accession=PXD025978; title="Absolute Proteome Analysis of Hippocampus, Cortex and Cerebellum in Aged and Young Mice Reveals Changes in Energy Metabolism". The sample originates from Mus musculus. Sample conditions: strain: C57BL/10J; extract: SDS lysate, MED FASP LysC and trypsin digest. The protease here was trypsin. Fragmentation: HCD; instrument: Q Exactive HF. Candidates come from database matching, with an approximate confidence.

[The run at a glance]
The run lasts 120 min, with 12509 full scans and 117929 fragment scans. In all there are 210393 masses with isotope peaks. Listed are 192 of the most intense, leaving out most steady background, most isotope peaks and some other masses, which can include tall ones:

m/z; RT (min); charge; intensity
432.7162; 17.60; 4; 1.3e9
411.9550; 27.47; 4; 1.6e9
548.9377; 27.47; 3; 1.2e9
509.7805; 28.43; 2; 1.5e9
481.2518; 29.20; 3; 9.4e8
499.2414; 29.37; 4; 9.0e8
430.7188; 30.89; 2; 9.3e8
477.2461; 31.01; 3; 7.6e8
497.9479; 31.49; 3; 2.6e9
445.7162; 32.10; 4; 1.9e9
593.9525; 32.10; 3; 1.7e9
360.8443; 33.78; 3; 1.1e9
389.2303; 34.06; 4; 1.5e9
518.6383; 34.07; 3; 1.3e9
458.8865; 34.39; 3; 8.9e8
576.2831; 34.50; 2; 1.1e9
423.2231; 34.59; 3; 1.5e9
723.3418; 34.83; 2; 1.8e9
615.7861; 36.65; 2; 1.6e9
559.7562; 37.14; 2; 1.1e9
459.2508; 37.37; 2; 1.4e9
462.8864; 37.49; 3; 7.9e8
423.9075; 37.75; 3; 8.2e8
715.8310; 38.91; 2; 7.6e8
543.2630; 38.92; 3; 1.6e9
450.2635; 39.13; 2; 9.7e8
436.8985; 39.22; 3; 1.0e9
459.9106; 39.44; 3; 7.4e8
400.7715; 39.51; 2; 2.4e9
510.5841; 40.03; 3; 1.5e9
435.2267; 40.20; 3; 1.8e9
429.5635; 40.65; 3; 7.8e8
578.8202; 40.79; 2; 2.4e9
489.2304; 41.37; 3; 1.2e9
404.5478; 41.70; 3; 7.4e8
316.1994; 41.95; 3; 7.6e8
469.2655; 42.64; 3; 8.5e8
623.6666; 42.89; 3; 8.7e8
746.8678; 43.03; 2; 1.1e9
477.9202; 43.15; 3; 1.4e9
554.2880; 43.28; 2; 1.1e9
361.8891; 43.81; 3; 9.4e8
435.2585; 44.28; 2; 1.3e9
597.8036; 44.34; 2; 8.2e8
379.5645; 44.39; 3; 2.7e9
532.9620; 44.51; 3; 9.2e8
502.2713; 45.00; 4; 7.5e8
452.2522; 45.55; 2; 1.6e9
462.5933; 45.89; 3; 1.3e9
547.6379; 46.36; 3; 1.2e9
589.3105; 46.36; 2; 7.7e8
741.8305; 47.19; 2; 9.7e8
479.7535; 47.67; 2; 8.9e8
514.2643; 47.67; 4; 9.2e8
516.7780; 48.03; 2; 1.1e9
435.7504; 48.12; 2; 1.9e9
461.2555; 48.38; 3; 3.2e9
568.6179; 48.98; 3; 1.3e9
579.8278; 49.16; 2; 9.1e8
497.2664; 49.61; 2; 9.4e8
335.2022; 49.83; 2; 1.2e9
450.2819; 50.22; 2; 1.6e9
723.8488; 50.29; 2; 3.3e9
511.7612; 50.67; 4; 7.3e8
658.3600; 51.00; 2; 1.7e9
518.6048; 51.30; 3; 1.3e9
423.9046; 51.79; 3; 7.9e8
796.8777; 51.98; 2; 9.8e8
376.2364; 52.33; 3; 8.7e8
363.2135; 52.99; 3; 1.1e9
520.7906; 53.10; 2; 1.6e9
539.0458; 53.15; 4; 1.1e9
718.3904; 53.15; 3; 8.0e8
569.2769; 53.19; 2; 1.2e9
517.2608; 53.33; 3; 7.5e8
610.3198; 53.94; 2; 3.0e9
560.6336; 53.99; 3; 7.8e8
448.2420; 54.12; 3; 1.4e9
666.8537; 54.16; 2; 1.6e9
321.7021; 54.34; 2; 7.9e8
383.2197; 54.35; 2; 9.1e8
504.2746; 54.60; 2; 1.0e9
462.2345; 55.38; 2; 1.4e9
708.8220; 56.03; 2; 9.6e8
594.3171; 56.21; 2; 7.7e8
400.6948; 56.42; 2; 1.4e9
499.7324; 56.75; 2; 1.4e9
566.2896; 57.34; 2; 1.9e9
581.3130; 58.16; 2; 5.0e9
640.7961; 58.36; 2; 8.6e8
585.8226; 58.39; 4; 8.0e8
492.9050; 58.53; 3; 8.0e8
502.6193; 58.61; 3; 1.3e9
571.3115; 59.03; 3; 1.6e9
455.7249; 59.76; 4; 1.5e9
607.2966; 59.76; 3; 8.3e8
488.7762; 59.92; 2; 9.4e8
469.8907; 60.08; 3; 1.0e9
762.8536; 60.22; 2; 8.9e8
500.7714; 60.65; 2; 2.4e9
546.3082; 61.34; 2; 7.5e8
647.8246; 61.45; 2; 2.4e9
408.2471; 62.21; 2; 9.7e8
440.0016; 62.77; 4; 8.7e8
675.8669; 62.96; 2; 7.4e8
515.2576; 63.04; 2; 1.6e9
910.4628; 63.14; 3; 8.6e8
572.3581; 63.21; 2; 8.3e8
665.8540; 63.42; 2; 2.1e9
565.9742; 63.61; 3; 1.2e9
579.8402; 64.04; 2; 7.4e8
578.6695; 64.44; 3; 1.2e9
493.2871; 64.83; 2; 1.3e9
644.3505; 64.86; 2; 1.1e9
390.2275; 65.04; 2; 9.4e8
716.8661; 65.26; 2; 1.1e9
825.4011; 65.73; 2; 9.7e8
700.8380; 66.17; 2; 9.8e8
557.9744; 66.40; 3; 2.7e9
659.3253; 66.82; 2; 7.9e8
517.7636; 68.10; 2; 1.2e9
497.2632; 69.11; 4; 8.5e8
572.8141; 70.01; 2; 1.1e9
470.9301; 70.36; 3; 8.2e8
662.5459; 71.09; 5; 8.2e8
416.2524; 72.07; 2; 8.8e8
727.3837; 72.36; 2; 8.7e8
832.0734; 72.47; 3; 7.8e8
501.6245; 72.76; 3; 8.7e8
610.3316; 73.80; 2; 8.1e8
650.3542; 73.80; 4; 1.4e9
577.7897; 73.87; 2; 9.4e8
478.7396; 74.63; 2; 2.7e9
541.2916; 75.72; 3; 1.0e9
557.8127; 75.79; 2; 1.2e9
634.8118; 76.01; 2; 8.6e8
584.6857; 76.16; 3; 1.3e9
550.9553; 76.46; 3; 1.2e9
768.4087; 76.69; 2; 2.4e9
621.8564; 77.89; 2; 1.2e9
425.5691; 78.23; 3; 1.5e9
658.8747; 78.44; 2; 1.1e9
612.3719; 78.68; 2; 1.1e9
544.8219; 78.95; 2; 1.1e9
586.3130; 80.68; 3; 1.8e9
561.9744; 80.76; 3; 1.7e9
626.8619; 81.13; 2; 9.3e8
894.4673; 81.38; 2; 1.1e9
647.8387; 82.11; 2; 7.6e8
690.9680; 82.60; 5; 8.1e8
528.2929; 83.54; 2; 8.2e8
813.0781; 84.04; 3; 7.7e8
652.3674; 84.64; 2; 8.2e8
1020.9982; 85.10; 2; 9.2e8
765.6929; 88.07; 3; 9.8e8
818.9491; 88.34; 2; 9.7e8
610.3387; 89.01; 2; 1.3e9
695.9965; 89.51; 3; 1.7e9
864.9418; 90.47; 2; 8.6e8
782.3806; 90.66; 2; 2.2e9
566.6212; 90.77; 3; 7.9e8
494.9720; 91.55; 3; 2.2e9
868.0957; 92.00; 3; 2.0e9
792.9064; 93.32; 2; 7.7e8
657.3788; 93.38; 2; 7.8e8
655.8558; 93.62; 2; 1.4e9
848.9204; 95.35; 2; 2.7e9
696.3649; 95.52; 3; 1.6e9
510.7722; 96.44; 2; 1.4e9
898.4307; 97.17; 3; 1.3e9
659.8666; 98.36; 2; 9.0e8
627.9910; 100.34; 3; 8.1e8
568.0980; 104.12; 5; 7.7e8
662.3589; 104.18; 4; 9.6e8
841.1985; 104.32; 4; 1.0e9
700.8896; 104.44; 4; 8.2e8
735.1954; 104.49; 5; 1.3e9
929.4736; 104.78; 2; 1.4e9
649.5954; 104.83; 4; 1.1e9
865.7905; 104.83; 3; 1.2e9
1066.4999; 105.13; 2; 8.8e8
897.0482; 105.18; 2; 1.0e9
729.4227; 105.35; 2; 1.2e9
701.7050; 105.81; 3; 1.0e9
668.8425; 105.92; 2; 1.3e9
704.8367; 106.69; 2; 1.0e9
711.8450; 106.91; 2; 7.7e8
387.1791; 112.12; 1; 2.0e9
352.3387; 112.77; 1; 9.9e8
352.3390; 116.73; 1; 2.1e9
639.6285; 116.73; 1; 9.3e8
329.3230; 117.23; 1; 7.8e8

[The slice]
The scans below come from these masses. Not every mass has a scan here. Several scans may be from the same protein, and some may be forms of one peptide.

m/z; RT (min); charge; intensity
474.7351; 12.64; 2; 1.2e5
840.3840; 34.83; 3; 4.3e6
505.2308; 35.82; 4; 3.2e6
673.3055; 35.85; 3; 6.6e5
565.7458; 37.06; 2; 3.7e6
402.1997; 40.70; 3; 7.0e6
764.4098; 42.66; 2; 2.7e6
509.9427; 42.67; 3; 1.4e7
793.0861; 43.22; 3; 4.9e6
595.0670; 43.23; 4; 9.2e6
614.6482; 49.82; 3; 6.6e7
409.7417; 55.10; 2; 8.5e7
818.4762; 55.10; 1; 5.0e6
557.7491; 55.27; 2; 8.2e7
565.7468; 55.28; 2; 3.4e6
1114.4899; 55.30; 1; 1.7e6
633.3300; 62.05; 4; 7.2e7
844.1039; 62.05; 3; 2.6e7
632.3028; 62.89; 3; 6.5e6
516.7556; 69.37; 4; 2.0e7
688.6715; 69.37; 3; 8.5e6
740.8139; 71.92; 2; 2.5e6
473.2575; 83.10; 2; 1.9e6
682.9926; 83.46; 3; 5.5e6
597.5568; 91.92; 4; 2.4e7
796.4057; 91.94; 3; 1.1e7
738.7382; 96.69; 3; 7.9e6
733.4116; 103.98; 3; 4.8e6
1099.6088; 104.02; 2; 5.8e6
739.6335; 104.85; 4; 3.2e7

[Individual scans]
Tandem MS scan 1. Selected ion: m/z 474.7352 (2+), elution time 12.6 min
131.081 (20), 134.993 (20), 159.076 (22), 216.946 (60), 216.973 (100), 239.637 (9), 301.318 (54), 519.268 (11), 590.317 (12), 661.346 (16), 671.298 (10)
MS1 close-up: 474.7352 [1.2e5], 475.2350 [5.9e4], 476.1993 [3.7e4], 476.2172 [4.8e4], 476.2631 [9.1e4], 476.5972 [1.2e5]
Proposed peptide: SAEAAAEATK
How sure: 90%
Peaks accounted for:
b2	159.076
a2	131.081
y7	661.346
y6	590.317
y5	519.268

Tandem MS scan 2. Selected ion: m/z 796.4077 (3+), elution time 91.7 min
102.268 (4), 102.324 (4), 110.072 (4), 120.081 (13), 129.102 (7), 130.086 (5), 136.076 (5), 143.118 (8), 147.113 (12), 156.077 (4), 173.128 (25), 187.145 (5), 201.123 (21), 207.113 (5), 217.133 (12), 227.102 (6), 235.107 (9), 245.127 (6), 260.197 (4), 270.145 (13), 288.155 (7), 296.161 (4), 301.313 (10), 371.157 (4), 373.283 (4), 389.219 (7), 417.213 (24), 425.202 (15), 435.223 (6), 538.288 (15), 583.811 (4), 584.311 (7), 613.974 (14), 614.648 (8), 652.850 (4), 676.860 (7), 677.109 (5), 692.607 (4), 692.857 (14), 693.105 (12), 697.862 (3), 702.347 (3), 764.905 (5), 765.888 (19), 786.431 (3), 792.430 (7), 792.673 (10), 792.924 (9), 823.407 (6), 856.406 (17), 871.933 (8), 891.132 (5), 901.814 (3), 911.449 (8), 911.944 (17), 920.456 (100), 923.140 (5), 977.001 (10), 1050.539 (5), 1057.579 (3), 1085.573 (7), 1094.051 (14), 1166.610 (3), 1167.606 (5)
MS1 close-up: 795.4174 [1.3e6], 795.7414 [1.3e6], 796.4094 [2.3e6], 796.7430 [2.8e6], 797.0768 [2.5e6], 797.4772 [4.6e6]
Proposed peptide: SISFIPPDGEFELMRYRTTK
How sure: 90%
Peaks accounted for:
y15 2+	920.456
a2	173.128
b4-H2O	417.213
b2	201.123
y12 2+	765.888
y15-NH3 2+	911.944
y18 2+	1094.051
b3-H2O	270.145
immonium F	120.081
y1	147.113
y16 2+	977.001
internal SF	235.107
y14 2+	871.933
y15-H2O 2+	911.449
b3	288.155
y1-H2O	129.102
b4	435.223
y13 2+	823.407
y1-NH3	130.086
immonium Y	136.076
y17 2+	1050.539
internal SF-CO	207.113

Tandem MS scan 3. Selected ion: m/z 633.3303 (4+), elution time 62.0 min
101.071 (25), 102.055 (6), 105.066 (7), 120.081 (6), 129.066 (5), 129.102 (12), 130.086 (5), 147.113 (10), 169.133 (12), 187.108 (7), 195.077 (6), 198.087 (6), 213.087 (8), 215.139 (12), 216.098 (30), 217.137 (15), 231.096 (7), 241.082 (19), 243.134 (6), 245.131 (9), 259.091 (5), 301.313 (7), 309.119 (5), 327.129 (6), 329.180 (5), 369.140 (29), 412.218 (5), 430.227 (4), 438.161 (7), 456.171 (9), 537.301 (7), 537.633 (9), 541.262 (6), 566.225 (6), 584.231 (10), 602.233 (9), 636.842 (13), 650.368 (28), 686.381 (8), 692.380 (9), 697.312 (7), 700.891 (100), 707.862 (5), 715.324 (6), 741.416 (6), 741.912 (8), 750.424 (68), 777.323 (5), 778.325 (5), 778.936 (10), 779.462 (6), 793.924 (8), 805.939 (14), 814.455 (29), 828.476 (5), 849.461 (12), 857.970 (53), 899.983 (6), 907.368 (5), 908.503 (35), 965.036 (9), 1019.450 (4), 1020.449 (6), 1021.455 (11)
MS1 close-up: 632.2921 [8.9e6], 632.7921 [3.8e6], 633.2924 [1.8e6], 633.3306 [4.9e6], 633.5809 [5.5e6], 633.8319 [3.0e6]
Proposed peptide: EEQSQITSQVTGQIGWRREGIK
How sure: 90%
Peaks accounted for:
y12 2+	700.891
y13 2+	750.424
y15 2+	857.970
y16 2+	908.503
internal QS	216.098
y14 2+	814.455
b3-H2O	369.140
y11 2+	650.368
immonium Q	101.071
b2-H2O	241.082
y14-NH3 2+	805.939
y1-H2O	129.102
internal IT	215.139
y15-NH3 2+	849.461
y1	147.113
b5-H2O	584.231
y12-NH3 2+	692.380
b4-H2O	456.171
y17 2+	965.036
y13-NH3 2+	741.912
y18 3+	686.381
b6-H2O	697.312
a2	231.096
y16-NH3 2+	899.983
internal QS-H2O	198.087
b6	715.324
a1	102.055
y13-H2O 2+	741.416
y1-NH3	130.086
b2	259.091
internal SQI	329.180
internal SQIT	430.227

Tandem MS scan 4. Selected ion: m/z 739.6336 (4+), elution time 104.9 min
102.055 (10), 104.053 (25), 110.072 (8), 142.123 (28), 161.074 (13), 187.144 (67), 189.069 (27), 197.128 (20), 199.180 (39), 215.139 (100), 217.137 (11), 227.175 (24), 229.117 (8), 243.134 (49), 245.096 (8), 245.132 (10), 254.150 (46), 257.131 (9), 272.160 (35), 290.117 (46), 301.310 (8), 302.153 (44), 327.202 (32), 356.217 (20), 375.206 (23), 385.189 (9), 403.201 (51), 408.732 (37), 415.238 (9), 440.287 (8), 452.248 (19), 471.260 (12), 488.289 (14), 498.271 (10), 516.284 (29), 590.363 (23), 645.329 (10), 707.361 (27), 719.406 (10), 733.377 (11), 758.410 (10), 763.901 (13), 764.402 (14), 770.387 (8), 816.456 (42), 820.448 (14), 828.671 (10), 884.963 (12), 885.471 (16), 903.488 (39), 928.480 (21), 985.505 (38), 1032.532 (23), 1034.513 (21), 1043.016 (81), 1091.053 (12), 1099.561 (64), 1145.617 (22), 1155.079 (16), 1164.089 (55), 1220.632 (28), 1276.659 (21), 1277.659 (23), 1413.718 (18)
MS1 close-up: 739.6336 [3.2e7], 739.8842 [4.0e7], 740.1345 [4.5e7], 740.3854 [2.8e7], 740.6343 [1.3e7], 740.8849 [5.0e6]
Proposed peptide: ITGMLLEIDNSELLHMLESPESLRSK
How sure: 99%
Peaks accounted for:
b2	215.139
y18 2+	1043.016
a2	187.144
y19 2+	1099.561
y20 2+	1164.089
b4	403.201
internal LE	243.134
internal TGM	290.117
b3-H2O	254.150
internal GML	302.153
y7	816.456
y8	903.488
internal LL-CO	199.180
y17 2+	985.505
y7 2+	408.732
b3	272.160
b5	516.284
y21 2+	1220.632
y12 2+	707.361
internal GM	189.069
immonium M	104.053
internal LL	227.175
y5	590.363
y9	1032.532
y11 iso1	1277.659
a4	375.206
y10	1145.617
y18-NH3 2+	1034.513
y16 2+	928.480
y11	1276.659
b2-H2O	197.128
internal LLE	356.217
y8 2+	452.248
y12	1413.718
y20-H2O 2+	1155.079
y8-H2O	885.471
y14 2+	820.448
a5	488.289
y13 2+ iso1	764.402
y13 2+	763.901
internal GM-CO	161.074
y19-NH3 2+	1091.053
y15 2+	884.963
internal ML-CO	217.137
y19 3+	733.377
b7	758.410
y6	719.406
immonium E	102.055
internal ML	245.132
b5-H2O	498.271
b4-H2O	385.189
internal GMLL	415.238
immonium H	110.072
internal ID	229.117

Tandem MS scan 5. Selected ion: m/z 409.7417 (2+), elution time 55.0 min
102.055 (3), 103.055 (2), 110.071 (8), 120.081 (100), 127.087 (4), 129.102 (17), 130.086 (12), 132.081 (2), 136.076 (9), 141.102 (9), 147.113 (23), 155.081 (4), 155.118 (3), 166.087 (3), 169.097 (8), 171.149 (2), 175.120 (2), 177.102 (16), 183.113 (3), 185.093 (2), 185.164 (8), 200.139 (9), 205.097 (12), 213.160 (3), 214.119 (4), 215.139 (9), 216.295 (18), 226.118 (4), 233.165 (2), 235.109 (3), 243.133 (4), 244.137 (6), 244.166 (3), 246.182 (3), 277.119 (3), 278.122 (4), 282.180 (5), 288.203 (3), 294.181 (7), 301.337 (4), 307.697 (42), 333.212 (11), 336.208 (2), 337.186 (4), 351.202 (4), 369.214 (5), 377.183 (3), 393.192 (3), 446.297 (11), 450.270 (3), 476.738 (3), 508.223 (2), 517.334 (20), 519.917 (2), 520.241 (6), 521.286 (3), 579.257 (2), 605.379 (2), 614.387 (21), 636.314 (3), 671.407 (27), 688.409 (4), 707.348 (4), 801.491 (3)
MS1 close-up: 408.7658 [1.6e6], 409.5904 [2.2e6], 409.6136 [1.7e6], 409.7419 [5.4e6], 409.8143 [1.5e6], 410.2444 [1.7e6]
Proposed peptide: FGPALSVK
How sure: 95%
Peaks accounted for:
immonium F	120.081
y6 2+	307.697
y7	671.407
y1	147.113
y6	614.387
y5	517.334
y1-H2O	129.102
a2	177.102
y1-NH3	130.086
b2	205.097
y4	446.297
y3	333.212
internal PA-CO	141.102
y4-NH3 2+	215.139
internal PA	169.097
internal PAL	282.180
internal PALS	369.214
internal GP	155.081
internal GPA	226.118
internal GP-CO	127.087
y2	246.182
y7 2+	336.208

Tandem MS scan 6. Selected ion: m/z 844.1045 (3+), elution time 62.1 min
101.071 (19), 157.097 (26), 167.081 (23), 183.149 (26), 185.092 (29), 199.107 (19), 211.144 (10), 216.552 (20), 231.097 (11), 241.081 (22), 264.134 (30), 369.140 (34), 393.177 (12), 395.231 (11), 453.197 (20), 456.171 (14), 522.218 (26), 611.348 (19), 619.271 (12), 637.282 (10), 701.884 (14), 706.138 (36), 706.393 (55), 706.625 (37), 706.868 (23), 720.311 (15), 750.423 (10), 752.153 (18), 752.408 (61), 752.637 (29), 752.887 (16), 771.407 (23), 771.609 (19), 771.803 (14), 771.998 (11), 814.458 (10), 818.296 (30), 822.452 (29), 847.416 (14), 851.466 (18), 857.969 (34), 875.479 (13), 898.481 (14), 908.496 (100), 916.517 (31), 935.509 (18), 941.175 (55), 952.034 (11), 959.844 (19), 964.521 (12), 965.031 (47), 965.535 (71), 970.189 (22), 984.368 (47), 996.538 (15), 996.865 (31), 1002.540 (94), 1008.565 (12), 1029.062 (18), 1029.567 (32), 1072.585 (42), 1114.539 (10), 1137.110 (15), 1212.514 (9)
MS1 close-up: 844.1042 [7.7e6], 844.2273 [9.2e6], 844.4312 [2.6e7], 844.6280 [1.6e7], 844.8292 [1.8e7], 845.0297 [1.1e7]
Same neutral mass as scan 3, at another charge and at about the same time. Recurring here: scan 3's y13 2+, y14 2+, y15 2+, y16 2+ and y17 2+.
Proposed peptide: EEQSQITSQVTGQIGWRREGIK
How sure: 90%
Peaks accounted for:
y16 2+	908.496
y17 2+ iso1	965.535
y17 2+	965.031
y19 2+	1072.585
y15 2+	857.969
b3-H2O	369.140
y18 2+ iso1	1029.567
b2-H2O	241.081
immonium Q	101.071
y18 2+	1029.062
b4-H2O	456.171
a2	231.097
y14 2+	814.458
y13 2+	750.423

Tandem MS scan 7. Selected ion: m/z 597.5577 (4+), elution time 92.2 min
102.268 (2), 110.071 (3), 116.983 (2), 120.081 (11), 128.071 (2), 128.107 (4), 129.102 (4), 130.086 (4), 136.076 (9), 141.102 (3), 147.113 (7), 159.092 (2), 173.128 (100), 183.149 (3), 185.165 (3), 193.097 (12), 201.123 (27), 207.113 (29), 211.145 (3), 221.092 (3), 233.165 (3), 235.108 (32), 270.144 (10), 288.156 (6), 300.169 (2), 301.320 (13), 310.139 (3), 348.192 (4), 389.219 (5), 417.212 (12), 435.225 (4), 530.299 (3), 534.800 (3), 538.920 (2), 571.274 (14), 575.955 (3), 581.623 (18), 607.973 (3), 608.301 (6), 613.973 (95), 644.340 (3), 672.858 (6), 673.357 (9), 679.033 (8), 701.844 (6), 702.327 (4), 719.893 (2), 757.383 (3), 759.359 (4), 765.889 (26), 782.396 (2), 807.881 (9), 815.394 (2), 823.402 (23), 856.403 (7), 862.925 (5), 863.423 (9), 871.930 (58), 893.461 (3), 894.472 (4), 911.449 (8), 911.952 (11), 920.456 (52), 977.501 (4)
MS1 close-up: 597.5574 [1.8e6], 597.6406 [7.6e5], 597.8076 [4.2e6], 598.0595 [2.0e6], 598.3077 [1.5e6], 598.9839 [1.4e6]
The same neutral mass as scan 2, at another charge and at about the same time. Recurring here: that scan's b2, b3, b4, y1, y12 2+, y13 2+, y14 2+ and y15 2+.
Proposed peptide: SISFIPPDGEFELMRYRTTK
How sure: 99%
Peaks accounted for:
a2	173.128
y15 3+	613.973
y14 2+	871.930
y15 2+	920.456
internal SF	235.108
internal SF-CO	207.113
b2	201.123
y12 2+	765.889
y13 2+	823.402
y14 3+	581.623
b4-H2O	417.212
y15-H2O 2+ iso1	911.952
immonium F	120.081
b3-H2O	270.144
y14-NH3 2+	863.423
y10 2+ iso1	673.357
immonium Y	136.076
y15-H2O 2+	911.449
y1	147.113
y10 2+	672.858
b3	288.156
y14-H2O 2+	862.925
internal ISF	348.192
y1-H2O	129.102
b4	435.225
y1-NH3	130.086
internal PPD	310.139
y12-NH3 2+	757.383
internal IP-CO	183.149
y8 2+	534.800
internal IP	211.145
b5-H2O	530.299

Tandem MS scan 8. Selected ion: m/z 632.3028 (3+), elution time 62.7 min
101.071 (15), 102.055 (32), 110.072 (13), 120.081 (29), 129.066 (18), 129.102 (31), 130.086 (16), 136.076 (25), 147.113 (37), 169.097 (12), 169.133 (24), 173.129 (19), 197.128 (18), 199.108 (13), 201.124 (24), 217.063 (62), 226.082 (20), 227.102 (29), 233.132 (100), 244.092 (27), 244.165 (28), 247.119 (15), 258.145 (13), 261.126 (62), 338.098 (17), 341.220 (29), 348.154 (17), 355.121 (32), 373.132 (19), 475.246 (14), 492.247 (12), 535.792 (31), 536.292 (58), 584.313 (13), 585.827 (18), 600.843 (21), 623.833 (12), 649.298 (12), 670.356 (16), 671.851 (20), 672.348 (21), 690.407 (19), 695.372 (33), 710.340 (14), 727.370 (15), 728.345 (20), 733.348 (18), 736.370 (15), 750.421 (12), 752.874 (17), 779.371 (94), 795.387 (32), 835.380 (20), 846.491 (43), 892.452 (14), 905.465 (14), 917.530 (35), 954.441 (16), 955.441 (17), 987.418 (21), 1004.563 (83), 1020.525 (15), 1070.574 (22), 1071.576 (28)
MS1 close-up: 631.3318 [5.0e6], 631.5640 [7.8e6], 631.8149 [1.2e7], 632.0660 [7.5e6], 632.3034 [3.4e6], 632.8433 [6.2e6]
Proposed peptide: AGDFPRNDNIYDELQK
How sure: 90%
Peaks accounted for:
y1	147.113
y6	795.387
immonium E	102.055
y1-H2O	129.102
immonium F	120.081
b3	244.092
immonium Y	136.076
b9	987.418
b3-H2O	226.082
b2	129.066
y12 2+	752.874
y1-NH3	130.086
a2	101.071
y2-NH3	258.145

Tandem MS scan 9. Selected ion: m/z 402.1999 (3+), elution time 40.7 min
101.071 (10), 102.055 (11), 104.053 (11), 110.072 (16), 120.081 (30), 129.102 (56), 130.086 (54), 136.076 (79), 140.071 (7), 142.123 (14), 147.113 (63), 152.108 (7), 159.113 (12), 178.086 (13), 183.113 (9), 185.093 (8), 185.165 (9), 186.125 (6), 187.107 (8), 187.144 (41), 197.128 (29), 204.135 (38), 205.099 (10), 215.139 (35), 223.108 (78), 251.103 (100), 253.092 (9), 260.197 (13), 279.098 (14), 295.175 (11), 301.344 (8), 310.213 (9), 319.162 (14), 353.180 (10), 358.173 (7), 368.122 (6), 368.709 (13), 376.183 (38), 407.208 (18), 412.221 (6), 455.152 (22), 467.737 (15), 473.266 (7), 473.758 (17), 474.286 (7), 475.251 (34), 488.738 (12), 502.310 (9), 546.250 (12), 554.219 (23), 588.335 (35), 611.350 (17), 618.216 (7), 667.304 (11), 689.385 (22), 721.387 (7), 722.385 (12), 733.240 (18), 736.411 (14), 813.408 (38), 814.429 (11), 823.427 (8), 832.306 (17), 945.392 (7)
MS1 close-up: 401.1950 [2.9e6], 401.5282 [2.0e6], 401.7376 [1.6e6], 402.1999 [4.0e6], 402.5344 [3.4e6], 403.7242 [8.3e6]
Proposed peptide: LN[Deamidated]YSDHDVIK
How sure: 99%
Peaks accounted for:
immonium Y	136.076
y1	147.113
y1-H2O	129.102
y1-NH3	130.086
y7	813.408
internal SDHD	455.152
y7 2+	407.208
y5	611.350
immonium H	110.072
y2	260.197
y8 2+	488.738
y9 2+	546.250
y4	474.286
b8	945.392
internal DHD	368.122

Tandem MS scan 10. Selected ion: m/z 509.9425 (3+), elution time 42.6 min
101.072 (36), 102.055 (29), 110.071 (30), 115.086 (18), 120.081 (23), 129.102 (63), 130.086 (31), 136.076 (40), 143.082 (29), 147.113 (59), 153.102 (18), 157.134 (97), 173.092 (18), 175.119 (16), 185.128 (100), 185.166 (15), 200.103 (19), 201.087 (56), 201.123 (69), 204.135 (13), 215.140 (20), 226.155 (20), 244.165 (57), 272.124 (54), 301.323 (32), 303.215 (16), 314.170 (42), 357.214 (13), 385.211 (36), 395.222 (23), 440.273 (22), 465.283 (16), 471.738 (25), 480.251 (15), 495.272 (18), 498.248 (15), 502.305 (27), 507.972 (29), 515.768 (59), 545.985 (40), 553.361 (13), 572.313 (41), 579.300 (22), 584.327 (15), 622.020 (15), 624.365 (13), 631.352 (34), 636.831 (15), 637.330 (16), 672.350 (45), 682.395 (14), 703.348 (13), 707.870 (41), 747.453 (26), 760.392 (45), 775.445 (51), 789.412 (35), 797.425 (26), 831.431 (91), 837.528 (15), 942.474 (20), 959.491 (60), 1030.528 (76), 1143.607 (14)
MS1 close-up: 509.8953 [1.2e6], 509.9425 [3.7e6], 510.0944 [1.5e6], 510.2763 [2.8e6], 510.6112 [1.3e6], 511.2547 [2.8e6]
Proposed peptide: IAAEIAQAEEQARK
How sure: 99%
Peaks accounted for:
b2	185.128
a2	157.134
y7	831.431
y9	1030.528
y1-H2O	129.102
y8	959.491
y9 2+	515.768
y1	147.113
internal AE	201.087
internal AAE	272.124
y6	760.392
y12 2+	672.350
internal AEI	314.170
y10 2+	572.313
y13 2+	707.870
b4	385.211
immonium Q	101.072
y5	631.352
y1-NH3	130.086
internal AA	143.082
immonium E	102.055
y4	502.305
y8-NH3 2+	471.738
y8-NH3	942.474
internal AQ	200.103
internal AE-CO	173.092
internal AA-CO	115.086
y2	303.215
y11 2+ iso1	637.330
y11 2+	636.831
y8 2+	480.251
y10	1143.607
a4	357.214

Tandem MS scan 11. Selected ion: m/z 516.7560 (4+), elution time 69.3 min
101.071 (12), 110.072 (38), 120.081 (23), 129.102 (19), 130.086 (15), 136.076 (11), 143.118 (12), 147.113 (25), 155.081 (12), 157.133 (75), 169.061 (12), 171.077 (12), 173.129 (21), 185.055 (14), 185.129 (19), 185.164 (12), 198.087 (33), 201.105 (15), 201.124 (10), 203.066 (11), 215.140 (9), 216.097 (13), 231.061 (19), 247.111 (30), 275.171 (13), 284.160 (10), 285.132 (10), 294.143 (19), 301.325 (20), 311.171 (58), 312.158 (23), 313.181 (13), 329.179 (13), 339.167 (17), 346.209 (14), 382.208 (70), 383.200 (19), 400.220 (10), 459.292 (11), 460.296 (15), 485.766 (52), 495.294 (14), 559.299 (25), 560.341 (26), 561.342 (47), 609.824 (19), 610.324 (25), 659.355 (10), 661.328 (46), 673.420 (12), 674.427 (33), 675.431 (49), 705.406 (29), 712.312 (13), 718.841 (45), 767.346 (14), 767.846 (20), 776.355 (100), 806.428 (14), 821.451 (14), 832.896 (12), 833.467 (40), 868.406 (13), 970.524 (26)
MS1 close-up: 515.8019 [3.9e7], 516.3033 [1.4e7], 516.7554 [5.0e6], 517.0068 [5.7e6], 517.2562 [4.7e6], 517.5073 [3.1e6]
Proposed peptide: QSIAIDDCTFHQCVRLSK
How sure: 99%
Peaks accounted for:
y13 2+	776.355
internal IA-CO	157.133
b4-H2O	382.208
b3-H2O	311.171
y8 2+	485.766
y11 2+	661.328
y12 2+	718.841
y7	833.467
immonium H	110.072
b2-H2O	198.087
y6	705.406
y8	970.524
y9 2+	559.299
b6-H2O	610.324
y1	147.113
immonium F	120.081
b3-NH3	312.158
internal SI-CO	173.129
y13-NH3 2+	767.846
y1-H2O	129.102
internal IA	185.129
y10 2+	609.824
internal DD	231.061
y1-NH3	130.086
y13-H2O 2+	767.346
b5-H2O	495.294
b3	329.179
b2	216.097
a1	101.071
y14 2+	832.896
internal DD-CO	203.066
internal SI	201.124
internal FH	285.132
b4	400.220
Probable second peptide in the scan: EGGLLTLAGAK, charge 2, m/z 515.30; its peaks: y3 275.171, y4 346.209, y5 459.292, y6 560.341, y7 673.420

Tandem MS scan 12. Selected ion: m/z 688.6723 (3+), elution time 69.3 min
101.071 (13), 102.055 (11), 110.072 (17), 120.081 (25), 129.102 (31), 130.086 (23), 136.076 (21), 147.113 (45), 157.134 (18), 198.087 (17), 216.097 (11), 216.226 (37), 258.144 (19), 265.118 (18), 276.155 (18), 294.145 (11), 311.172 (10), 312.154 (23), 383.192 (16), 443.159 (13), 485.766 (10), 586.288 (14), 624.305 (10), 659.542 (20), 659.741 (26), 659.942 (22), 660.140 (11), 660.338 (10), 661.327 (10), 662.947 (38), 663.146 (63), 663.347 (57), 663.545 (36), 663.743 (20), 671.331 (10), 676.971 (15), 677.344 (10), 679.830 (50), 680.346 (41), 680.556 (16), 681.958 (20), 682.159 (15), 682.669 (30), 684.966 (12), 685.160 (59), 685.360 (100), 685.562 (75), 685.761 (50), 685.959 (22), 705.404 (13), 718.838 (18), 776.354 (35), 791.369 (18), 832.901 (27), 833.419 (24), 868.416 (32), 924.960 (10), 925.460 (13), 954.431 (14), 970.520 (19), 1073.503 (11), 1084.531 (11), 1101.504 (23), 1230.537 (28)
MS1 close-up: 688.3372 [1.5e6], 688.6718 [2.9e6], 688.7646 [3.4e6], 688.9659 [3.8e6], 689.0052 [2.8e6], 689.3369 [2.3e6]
The same neutral mass as scan 11, at another charge and at about the same time. Shared peaks include that scan's y1, y6, y8, y8 2+, y11 2+, y12 2+, y13 2+ and y14 2+.
Proposed peptide: QSIAIDDCTFHQCVRLSK
How sure: 99%
Peaks accounted for:
y1	147.113
y13 2+	776.354
y15 2+	868.416
y1-H2O	129.102
parent-H2O 3+	682.669
y14 2+	832.901
immonium F	120.081
b3-NH3	312.154
y1-NH3	130.086
y8	970.520
y12 2+	718.838
immonium H	110.072
b2-H2O	198.087
b4-NH3	383.192
y6	705.404
a1	101.071
y16 2+ iso1	925.460
b2	216.097
y16 2+	924.960
b3-H2O	311.172
y8 2+	485.766
y11 2+	661.327

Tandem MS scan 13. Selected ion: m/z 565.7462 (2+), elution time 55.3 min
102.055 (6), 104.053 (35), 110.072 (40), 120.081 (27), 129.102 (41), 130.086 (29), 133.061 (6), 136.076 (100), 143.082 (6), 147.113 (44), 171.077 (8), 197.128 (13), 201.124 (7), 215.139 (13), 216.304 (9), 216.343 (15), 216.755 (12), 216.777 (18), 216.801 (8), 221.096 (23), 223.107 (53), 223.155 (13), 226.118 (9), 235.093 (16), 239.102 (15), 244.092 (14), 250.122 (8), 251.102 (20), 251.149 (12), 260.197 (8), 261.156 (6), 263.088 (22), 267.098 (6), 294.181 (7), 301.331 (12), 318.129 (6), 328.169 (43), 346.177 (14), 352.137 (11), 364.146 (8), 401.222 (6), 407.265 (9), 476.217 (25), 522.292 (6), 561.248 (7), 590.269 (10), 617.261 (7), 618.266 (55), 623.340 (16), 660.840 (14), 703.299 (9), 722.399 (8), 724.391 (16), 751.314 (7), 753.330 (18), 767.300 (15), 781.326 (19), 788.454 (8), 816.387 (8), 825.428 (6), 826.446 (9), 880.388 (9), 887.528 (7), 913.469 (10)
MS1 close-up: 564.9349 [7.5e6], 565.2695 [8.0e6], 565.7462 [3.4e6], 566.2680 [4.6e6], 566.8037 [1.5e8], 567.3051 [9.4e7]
Proposed peptide: SYLSGM[Oxidation]PECK
How sure: 99%
Peaks accounted for:
immonium Y	136.076
a2	223.107
y1	147.113
y1-H2O	129.102
immonium M	104.053
y1-NH3	130.086
y4	476.217
b2	251.102
y7	767.300
b3-H2O	346.177
y8	880.388
y8-CH4SO	816.387
y2	250.122
immonium E	102.055
Probable second peptide in the scan: TRDMGGYSTTTDFIK, charge 3, m/z 564.94; its peaks: y2 260.197, y3 407.265, y4 522.292, b5 561.248, b6 618.266, y5 623.340, y6 724.391, b7 781.326, y7 825.428

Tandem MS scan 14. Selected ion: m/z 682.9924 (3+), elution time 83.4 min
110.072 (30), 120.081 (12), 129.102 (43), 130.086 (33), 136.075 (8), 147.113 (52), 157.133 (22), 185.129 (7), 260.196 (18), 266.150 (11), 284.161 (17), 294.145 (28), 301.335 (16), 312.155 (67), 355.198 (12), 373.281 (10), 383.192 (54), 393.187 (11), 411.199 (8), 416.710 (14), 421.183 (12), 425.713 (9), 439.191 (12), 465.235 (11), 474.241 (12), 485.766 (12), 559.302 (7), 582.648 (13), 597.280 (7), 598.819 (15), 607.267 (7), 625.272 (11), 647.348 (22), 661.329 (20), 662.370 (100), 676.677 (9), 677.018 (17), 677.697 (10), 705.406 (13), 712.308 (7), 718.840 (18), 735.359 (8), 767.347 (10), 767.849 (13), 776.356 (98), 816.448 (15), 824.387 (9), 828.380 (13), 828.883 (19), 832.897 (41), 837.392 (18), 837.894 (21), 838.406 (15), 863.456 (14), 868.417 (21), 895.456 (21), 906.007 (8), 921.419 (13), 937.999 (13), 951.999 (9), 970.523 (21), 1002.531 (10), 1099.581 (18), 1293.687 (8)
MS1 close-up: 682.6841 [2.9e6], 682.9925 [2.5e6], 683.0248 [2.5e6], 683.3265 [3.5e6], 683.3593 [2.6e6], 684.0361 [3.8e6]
Relative to scan 11, this peptide measures about 17.04 Da lighter. The peaks in common include scan 11's y6, y8, y8 2+, y9 2+, y11 2+, y12 2+, y13 2+ and y14 2+.
Proposed peptide: [Gln->pyro-Glu]-QSIAIDDCTFHQCVRLSK
How sure: 90%
Peaks accounted for:
y13 2+	776.356
b3	312.155
b4	383.192
y1	147.113
y1-H2O	129.102
y14 2+	832.897
y1-NH3	130.086
immonium H	110.072
b3-H2O	294.145
internal IA-CO	157.133
y8	970.523
y15 2+	868.417
y11 2+	661.329
y9-H2O	1099.581
y12 2+	718.840
a3	284.161
y6	705.406
y13-NH3 2+	767.849
immonium F	120.081
a4	355.198
y8 2+	485.766
y13-H2O 2+	767.347
y14-NH3 2+	824.387
y9 2+	559.302
internal IA	185.129
Probable second peptide in the scan: ETAHWKPPPWNDVDILK, charge 3, m/z 682.69; its peaks: y2 260.196, y3 373.281, b4 439.191, b5 625.272, y7 816.448, y8 1002.531, y11 1293.687

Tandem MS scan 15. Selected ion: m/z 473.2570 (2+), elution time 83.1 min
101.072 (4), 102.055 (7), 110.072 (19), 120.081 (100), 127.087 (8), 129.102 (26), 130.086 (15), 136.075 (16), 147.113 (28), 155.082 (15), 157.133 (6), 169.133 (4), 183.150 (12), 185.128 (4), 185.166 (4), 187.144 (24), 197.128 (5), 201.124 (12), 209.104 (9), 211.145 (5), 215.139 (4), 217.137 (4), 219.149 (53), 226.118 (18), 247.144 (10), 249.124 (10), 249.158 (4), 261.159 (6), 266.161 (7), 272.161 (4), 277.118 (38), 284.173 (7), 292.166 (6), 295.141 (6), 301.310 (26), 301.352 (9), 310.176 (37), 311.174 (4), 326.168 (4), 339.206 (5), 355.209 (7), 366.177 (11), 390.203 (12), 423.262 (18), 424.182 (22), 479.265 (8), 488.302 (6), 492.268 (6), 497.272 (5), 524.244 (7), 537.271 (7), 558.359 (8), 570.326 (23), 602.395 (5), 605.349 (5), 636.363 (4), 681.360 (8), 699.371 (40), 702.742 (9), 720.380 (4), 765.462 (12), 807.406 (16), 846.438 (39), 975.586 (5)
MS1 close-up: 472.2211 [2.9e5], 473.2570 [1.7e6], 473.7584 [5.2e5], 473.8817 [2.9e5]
Proposed peptide: VFEFLYK
How sure: 99%
Peaks accounted for:
immonium F	120.081
a2	219.149
y5	699.371
y6	846.438
internal FE	277.118
y2	310.176
y1	147.113
y1-H2O	129.102
y4	570.326
y3	423.262
immonium Y	136.075
y1-NH3	130.086
internal EFL	390.203
internal FE-CO	249.124
b2	247.144
y5-H2O	681.360
immonium E	102.055
internal FEFL	537.271
y2-H2O	292.166
internal FL	261.159

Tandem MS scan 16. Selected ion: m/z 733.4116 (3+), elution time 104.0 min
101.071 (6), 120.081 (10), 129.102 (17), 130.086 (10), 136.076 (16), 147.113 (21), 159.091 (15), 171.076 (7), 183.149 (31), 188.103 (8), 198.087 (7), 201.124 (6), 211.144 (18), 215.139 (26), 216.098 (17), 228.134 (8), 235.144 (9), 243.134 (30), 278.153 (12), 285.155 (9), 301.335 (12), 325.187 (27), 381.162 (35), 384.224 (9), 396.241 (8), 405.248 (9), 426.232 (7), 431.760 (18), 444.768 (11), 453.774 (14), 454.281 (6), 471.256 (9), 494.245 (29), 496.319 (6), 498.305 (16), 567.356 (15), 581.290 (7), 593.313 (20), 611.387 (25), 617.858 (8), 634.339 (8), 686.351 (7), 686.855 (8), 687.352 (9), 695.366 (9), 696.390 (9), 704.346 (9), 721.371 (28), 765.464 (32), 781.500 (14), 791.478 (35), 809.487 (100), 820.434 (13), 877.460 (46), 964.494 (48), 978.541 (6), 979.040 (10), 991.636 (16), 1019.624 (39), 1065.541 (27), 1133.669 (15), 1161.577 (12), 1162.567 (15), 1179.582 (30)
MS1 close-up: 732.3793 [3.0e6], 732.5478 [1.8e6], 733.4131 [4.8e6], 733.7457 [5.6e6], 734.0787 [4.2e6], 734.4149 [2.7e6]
Proposed peptide: IEVRIPTPLNTSGVQVICMK
How sure: 90%
Peaks accounted for:
b7	809.487
y9	964.494
y8	877.460
b9	1019.624
b7-H2O	791.478
y3	381.162
internal IP-CO	183.149
b2	243.134
y11	1179.582
y4	494.245
y6	721.371
internal PLN	325.187
y10	1065.541
a2	215.139
b5	611.387
y1	147.113
y5	593.313
internal IP	211.144
y1-H2O	129.102
internal NT	216.098
b4	498.305
b10	1133.669
y11-NH3	1162.567
b8 2+	453.774
y7	820.434
y2	278.153
y11-H2O	1161.577
b8-H2O 2+	444.768
y18 2+ iso1	979.040
y1-NH3	130.086
y13-NH3 2+ iso1	687.352
internal GVQV	384.224
b7 2+	405.248
y13 2+	695.366
y6-NH3	704.346
internal GVQ	285.155
internal LN	228.134
b7-H2O 2+	396.241
y13-NH3 2+	686.855
b11 2+	617.858
internal NT-CO	188.103
internal TPLN	426.232
y11-H2O 2+	581.290
internal NT-H2O	198.087
immonium Q	101.071
y18 2+	978.541

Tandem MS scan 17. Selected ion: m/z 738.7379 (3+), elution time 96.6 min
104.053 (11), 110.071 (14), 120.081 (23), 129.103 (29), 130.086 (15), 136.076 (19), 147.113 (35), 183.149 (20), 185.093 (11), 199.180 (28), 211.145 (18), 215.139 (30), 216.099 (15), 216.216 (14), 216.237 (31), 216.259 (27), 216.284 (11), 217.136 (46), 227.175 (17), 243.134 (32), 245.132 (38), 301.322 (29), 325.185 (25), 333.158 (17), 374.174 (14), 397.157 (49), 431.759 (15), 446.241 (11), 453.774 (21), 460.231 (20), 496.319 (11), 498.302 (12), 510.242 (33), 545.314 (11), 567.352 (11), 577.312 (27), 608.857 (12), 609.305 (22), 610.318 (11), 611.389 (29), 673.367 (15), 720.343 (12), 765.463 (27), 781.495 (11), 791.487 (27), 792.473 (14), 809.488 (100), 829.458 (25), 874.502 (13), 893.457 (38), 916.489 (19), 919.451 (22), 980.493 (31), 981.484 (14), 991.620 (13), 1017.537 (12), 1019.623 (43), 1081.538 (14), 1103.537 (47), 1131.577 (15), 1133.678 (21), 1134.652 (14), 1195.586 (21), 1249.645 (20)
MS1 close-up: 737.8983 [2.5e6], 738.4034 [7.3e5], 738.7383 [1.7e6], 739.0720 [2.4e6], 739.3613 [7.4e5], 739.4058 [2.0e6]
Relative to scan 16, this peptide measures about 15.98 Da heavier. Recurring here: that scan's b2, b4, b5, b7, b8 2+, b9, b10 and y1. Shifted by that mass: scan 16's y5 to 609.305, y8 to 893.457, y9 to 980.493, y10 to 1081.538, y11 to 1195.586.
Proposed peptide: IEVRIPTPLNTSGVQVICM[Oxidation]K
How sure: 99%
Peaks accounted for:
b7	809.488
y3	397.157
b9	1019.623
y8	893.457
y1	147.113
y4	510.242
b2	243.134
y9	980.493
a2	215.139
b5	611.389
y1-H2O	129.103
internal PLN	325.185
y8-CH4SO	829.458
y5	609.305
b10	1133.678
y11	1195.586
b8 2+	453.774
internal IP-CO	183.149
y9-CH4SO	916.489
internal IP	211.145
y3-CH4SO	333.158
y6-CH4SO	673.367
y1-NH3	130.086
y11-CH4SO	1131.577
internal NT	216.099
y10	1081.538
b4	498.302
y10-CH4SO	1017.537
y6-NH3	720.343
b11-H2O 2+	608.857
y5-CH4SO	545.314
immonium M	104.053
y4-CH4SO	446.241
a7	781.495

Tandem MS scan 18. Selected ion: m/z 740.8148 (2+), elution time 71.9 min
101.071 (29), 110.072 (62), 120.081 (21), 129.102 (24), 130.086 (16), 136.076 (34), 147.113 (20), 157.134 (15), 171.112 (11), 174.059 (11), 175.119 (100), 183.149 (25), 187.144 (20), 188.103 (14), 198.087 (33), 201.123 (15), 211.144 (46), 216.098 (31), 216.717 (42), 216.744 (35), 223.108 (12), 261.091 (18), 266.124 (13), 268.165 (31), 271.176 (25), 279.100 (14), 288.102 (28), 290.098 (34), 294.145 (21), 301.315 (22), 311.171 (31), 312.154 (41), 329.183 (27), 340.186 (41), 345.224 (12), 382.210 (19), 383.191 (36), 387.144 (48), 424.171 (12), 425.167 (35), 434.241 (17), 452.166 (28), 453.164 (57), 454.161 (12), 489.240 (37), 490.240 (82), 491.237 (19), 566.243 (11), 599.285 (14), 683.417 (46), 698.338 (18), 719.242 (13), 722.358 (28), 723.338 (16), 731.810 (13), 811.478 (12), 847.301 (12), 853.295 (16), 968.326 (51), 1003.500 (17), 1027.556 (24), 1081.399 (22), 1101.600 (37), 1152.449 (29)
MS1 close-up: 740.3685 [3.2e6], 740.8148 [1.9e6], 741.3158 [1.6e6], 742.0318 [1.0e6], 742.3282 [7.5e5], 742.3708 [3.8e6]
Compared with scan 11, this peptide measures about 583.38 Da lighter. Shared peaks include that scan's b2 and b3. Moved by the same mass: that scan's y8 to 387.144 (y3 here).
Proposed peptide: QSIAIDDCTFHQC
How sure: 99%
Peaks accounted for:
immonium H	110.072
y8	968.326
y3	387.144
b3-NH3	312.154
b4-NH3	383.191
b2-H2O	198.087
b2	216.098
b3-H2O	311.171
y10	1152.449
a1	101.071
b3	329.183
y9	1081.399
immonium F	120.081
b4-H2O	382.210
y7	853.295
a2	188.103
parent-H2O 2+	731.810

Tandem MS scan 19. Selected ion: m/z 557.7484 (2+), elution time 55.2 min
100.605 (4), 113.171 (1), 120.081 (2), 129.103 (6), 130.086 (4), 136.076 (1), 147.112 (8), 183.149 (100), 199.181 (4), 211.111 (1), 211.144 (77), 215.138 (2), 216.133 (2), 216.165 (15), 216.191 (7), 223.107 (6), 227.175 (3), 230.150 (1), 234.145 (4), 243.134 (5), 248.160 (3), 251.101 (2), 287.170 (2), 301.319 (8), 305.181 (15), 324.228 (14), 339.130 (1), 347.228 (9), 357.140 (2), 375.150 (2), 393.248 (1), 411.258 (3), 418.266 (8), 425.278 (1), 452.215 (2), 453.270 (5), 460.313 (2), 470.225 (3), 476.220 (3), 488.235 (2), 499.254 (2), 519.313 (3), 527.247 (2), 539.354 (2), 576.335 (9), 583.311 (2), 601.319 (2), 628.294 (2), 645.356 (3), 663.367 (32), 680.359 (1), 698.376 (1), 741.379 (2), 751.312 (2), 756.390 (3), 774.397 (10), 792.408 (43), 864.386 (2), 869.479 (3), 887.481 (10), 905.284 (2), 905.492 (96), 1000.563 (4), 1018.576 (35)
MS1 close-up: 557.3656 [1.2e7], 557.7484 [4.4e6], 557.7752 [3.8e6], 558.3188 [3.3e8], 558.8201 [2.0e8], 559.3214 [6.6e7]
Relative to scan 13, the neutral mass is about 16.00 Da lighter. Shared peaks include that scan's b2, y1 and y4. Moved by the same mass: that scan's y7 to 751.312, y8 to 864.386.
Proposed peptide: SYLSGMPECK
How sure: 90%
Peaks accounted for:
y1	147.112
a2	223.107
y1-H2O	129.103
y1-NH3	130.086
y4	476.220
y7	751.312
b2	251.101
y8	864.386
immonium Y	136.076

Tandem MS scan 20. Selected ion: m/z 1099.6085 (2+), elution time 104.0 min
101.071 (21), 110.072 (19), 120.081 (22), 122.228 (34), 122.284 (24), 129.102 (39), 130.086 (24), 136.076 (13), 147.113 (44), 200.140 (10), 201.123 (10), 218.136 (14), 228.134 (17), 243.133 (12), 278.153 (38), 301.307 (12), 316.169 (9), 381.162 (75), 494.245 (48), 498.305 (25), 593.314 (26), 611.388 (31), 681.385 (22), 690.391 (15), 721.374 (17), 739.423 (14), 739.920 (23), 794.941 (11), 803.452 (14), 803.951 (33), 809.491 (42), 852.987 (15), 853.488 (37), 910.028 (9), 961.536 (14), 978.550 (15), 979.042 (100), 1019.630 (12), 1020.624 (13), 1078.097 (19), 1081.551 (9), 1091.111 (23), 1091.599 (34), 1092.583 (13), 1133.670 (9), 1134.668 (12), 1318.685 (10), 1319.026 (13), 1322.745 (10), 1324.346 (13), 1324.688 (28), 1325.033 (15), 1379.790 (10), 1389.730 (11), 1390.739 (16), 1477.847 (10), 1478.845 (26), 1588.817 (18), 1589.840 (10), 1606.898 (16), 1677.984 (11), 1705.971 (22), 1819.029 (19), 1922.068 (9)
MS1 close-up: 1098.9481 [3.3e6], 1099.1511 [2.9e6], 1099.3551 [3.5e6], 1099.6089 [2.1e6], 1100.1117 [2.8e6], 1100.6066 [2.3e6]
The same neutral mass as scan 16, at another charge and at about the same time. Shared peaks include scan 16's b10, y1, y2, y3, y4, y5, y6 and y18 2+.
Proposed peptide: IEVRIPTPLNTSGVQVICMK
How sure: 99%
Peaks accounted for:
y3	381.162
y4	494.245
y1	147.113
b7	809.491
y1-H2O	129.102
y2	278.153
b5	611.388
y5	593.314
b4	498.305
y1-NH3	130.086
b14 2+ iso1	739.920
b13-NH3 2+	681.385
immonium Q	101.071
y6	721.374
y13 iso1	1390.739
y18 2+	978.550
b16 2+	852.987
b15 2+	803.452
b14 2+	739.423
b2	243.133
b10 iso1	1134.668
b9	1019.630
y13	1389.730
b15-NH3 2+	794.941
b14	1477.847
b10	1133.670
internal VIC	316.169

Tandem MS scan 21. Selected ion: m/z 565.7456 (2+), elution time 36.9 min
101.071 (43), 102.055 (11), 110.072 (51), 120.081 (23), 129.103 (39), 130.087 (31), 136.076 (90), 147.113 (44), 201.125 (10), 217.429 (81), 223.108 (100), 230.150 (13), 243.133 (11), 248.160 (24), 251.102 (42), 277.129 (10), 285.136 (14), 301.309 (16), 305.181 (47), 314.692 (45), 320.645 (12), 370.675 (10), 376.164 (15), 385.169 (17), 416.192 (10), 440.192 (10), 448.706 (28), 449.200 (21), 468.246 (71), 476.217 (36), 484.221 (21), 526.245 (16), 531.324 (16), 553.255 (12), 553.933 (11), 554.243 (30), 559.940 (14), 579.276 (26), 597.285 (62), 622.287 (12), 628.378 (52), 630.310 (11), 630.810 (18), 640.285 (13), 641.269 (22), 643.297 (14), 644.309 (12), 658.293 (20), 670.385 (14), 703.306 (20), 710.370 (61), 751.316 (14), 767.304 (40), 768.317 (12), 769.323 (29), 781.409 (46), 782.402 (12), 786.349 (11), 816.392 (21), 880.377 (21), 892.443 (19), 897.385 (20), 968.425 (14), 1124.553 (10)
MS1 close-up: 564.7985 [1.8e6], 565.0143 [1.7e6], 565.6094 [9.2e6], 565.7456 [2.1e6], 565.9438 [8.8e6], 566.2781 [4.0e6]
The same precursor as scan 13, but 18 min earlier. Shared peaks include that scan's b2, y1, y4 and y7.
Proposed peptide: SYLSGM[Oxidation]PECK
How sure: 90%
Peaks accounted for:
a2	223.108
immonium Y	136.076
y1	147.113
b2	251.102
y7	767.304
y1-H2O	129.103
y4	476.217
y1-NH3	130.087
y8-CH4SO	816.392
y7-CH4SO	703.306
immonium E	102.055
Probable second peptide in the scan: QGTFHSQQALEYGTK, charge 3, m/z 565.61; its peaks: y2 248.160, y3 305.181, y4 468.246, y5 597.285, b6 658.293, y6 710.370, y7 781.409, b7 786.349, y10 1124.553

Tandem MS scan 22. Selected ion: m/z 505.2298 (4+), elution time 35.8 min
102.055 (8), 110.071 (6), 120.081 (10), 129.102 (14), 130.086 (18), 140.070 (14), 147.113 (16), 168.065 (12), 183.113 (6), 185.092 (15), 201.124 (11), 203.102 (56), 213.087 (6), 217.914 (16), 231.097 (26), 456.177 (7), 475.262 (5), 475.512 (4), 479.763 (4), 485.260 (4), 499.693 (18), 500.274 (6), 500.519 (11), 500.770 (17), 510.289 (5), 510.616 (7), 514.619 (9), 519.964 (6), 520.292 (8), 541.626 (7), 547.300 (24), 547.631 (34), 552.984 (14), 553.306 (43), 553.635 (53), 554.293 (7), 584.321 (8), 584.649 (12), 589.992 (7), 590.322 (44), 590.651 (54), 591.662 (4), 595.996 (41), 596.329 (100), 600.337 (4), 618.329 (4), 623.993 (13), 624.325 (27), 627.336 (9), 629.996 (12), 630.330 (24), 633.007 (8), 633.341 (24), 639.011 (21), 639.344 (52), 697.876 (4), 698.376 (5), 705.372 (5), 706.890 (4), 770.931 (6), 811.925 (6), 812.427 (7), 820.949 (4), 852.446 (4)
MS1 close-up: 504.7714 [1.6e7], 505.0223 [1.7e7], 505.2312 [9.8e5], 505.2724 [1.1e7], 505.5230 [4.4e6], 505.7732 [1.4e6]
Proposed peptide: HDREEEDSPAFWRSEK
How sure: 90%
Peaks accounted for:
y1-NH3	130.086
b8 2+	499.693
y1	147.113
y1-H2O	129.102
immonium F	120.081
immonium E	102.055
b7 2+	456.177
y9 2+	554.293
immonium H	110.071
y5	705.372
y6	852.446

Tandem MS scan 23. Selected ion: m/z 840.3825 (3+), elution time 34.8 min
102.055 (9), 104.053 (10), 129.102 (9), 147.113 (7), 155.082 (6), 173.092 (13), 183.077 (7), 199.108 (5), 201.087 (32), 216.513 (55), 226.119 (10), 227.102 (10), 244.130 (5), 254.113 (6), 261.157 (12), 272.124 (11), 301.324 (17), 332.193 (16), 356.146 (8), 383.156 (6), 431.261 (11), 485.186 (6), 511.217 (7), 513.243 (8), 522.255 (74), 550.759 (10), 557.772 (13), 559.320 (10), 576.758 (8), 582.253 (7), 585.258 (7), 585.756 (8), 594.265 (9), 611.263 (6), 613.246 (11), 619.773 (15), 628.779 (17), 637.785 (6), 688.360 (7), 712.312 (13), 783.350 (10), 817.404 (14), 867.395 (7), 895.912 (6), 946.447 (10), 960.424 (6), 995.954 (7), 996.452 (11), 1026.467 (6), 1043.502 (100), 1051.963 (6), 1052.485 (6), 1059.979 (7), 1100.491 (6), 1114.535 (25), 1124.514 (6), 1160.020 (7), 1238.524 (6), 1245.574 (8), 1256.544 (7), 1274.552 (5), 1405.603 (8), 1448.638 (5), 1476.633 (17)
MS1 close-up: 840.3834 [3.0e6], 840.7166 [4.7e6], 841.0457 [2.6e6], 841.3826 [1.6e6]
Proposed peptide: EAAEQAERSQSSMAPEEEQVANK
How sure: 99%
Peaks accounted for:
y9	1043.502
y9 2+	522.255
b2	201.087
y10	1114.535
b14	1476.633
b12-H2O 2+	628.779
y3	332.193
y7	817.404
a2	173.092
internal PEEEQV	712.312
y10 2+	557.772
y2	261.157
internal PEEEQ	613.246
y4	431.261
y18 2+ iso1	996.452
b3	272.124
y8	946.447
y5	559.320
immonium M	104.053
b10 2+	550.759
internal PE	227.102
y1-H2O	129.102
a1	102.055
b11 2+	594.265
y9-H2O 2+	513.243
b11-NH3 2+	585.756
internal PEE	356.146
b13	1405.603
y11	1245.574
y19 2+	1059.979
b6-H2O	582.253
y18 2+	995.954
b5-H2O	511.217
b11-H2O 2+	585.258
b8-H2O	867.395
y21 2+	1160.020
b2-H2O	183.077
b12-H2O	1256.544
y6	688.360
y1	147.113
b3-H2O	254.113
b10	1100.491
y20 2+	1124.514
y16 2+	895.912
b4-H2O	383.156
internal PEEE	485.186
y9-NH3	1026.467
b12 2+	637.785
y17 2+	960.424
b12	1274.552
a14	1448.638
a3	244.130
internal PE-CO	199.108

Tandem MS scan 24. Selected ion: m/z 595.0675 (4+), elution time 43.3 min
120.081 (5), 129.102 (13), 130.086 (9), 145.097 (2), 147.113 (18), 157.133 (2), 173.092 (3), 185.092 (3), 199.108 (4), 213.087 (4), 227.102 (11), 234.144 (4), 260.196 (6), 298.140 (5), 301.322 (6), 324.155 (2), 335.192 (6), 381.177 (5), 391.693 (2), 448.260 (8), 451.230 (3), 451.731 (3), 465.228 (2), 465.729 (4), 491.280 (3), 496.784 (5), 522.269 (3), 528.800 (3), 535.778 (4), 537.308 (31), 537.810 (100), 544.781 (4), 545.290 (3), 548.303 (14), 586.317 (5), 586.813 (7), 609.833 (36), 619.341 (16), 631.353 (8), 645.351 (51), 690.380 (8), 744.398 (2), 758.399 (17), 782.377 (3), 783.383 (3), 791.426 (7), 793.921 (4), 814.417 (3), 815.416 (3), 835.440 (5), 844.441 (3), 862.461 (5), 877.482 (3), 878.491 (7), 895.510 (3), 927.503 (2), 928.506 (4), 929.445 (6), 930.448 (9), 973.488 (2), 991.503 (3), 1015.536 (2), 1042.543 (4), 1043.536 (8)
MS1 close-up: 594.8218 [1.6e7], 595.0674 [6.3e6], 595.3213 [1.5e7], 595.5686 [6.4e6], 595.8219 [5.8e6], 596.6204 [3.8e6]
Proposed peptide: RIRAAPTEPPEAPEATAAGGVTSK
How sure: 99%
Peaks accounted for:
b12 2+	645.351
b11 2+	609.833
y1	147.113
b14 2+	758.399
y7	619.341
y6	548.303
y1-H2O	129.102
internal EP	227.102
y1-NH3	130.086
b8 2+	448.260
y8	690.380
b8-NH3	878.491
y9	791.426
y3	335.192
internal PEA	298.140
y10	862.461
b16-H2O 2+	835.440
b9 2+	496.784
b15 2+	793.921
internal PT	199.108
y12 2+	544.781
y12-H2O 2+	535.778
y2	234.144
b16 2+	844.441
internal AT	173.092
y5	491.280
b8	895.510
y11	991.503
internal AT-CO	145.097
y11-H2O	973.488
internal EPP	324.155

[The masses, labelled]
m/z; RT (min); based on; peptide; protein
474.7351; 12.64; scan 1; SAEAAAEATK; Tkfc
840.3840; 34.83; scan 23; EAAEQAERSQSSMAPEEEQVANK; Smarce1
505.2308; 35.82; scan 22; HDREEEDSPAFWRSEK; Fhit
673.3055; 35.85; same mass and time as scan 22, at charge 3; HDREEEDSPAFWRSEK; Fhit
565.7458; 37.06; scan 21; SYLSGM[Oxidation]PECK; Ap2m1
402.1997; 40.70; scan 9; LN[Deamidated]YSDHDVIK; Ap2m1
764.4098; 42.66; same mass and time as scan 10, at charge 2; IAAEIAQAEEQARK; Smarce1
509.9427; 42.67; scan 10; IAAEIAQAEEQARK; Smarce1
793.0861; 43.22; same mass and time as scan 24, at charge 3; RIRAAPTEPPEAPEATAAGGVTSK; Tkfc
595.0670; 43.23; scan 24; RIRAAPTEPPEAPEATAAGGVTSK; Tkfc
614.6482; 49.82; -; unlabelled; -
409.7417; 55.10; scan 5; FGPALSVK; Pabpc1
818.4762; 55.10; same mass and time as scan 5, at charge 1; FGPALSVK; Pabpc1
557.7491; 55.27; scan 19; SYLSGMPECK; Ap2m1
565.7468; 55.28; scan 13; SYLSGM[Oxidation]PECK; Ap2m1
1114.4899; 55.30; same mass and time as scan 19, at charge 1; SYLSGMPECK; Ap2m1
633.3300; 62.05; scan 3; EEQSQITSQVTGQIGWRREGIK; Ap2m1
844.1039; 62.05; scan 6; EEQSQITSQVTGQIGWRREGIK; Ap2m1
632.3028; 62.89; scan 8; AGDFPRNDNIYDELQK; Fhit
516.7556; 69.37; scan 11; QSIAIDDCTFHQCVRLSK; Ap2m1
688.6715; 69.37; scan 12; QSIAIDDCTFHQCVRLSK; Ap2m1
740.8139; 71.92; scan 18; QSIAIDDCTFHQC; Ap2m1
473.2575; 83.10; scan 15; VFEFLYK; Ap2m1
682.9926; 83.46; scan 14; [Gln->pyro-Glu]-QSIAIDDCTFHQCVRLSK; Ap2m1
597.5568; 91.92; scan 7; SISFIPPDGEFELMRYRTTK; Ap2m1
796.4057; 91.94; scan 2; SISFIPPDGEFELMRYRTTK; Ap2m1
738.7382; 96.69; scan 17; IEVRIPTPLNTSGVQVICM[Oxidation]K; Ap2m1
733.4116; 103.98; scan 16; IEVRIPTPLNTSGVQVICMK; Ap2m1
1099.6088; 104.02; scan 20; IEVRIPTPLNTSGVQVICMK; Ap2m1
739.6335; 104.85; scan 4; ITGMLLEIDNSELLHMLESPESLRSK; Pabpc1

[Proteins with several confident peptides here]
- Scans 1 and 24: 2 peptides of Triokinase/FMN cyclase (Tkfc, Q8VC30). These scans cover residues 349-372 and 526-535 of its 578 residues.
- Scans 2, 3, 6, 7, 9, 11, 12, 13, 14, 15, 16, 17, 18, 19, 20 and 21: 8 peptides of AP-2 complex subunit mu (Ap2m1, P84091). These scans cover residues 78-84, 146-167, 204-213, 239-256, 262-281, 320-339 and 411-420 of its 435 residues.
- Scans 4 and 5: 2 peptides of Polyadenylate-binding protein 1 (Pabpc1, P29341). These scans cover residues 214-221 and 581-606 of its 636 residues.
- Scans 8 and 22: 2 peptides of Bis(5'-adenosyl)-triphosphatase (Fhit, O89106). These scans cover residues 104-135 of its 150 residues.
- Scans 10 and 23: 2 peptides of SWI/SNF-related matrix-associated actin-dependent regulator of chromatin subfamily E member 1 (Smarce1, O54941). These scans cover residues 285-298 and 306-328 of its 411 residues.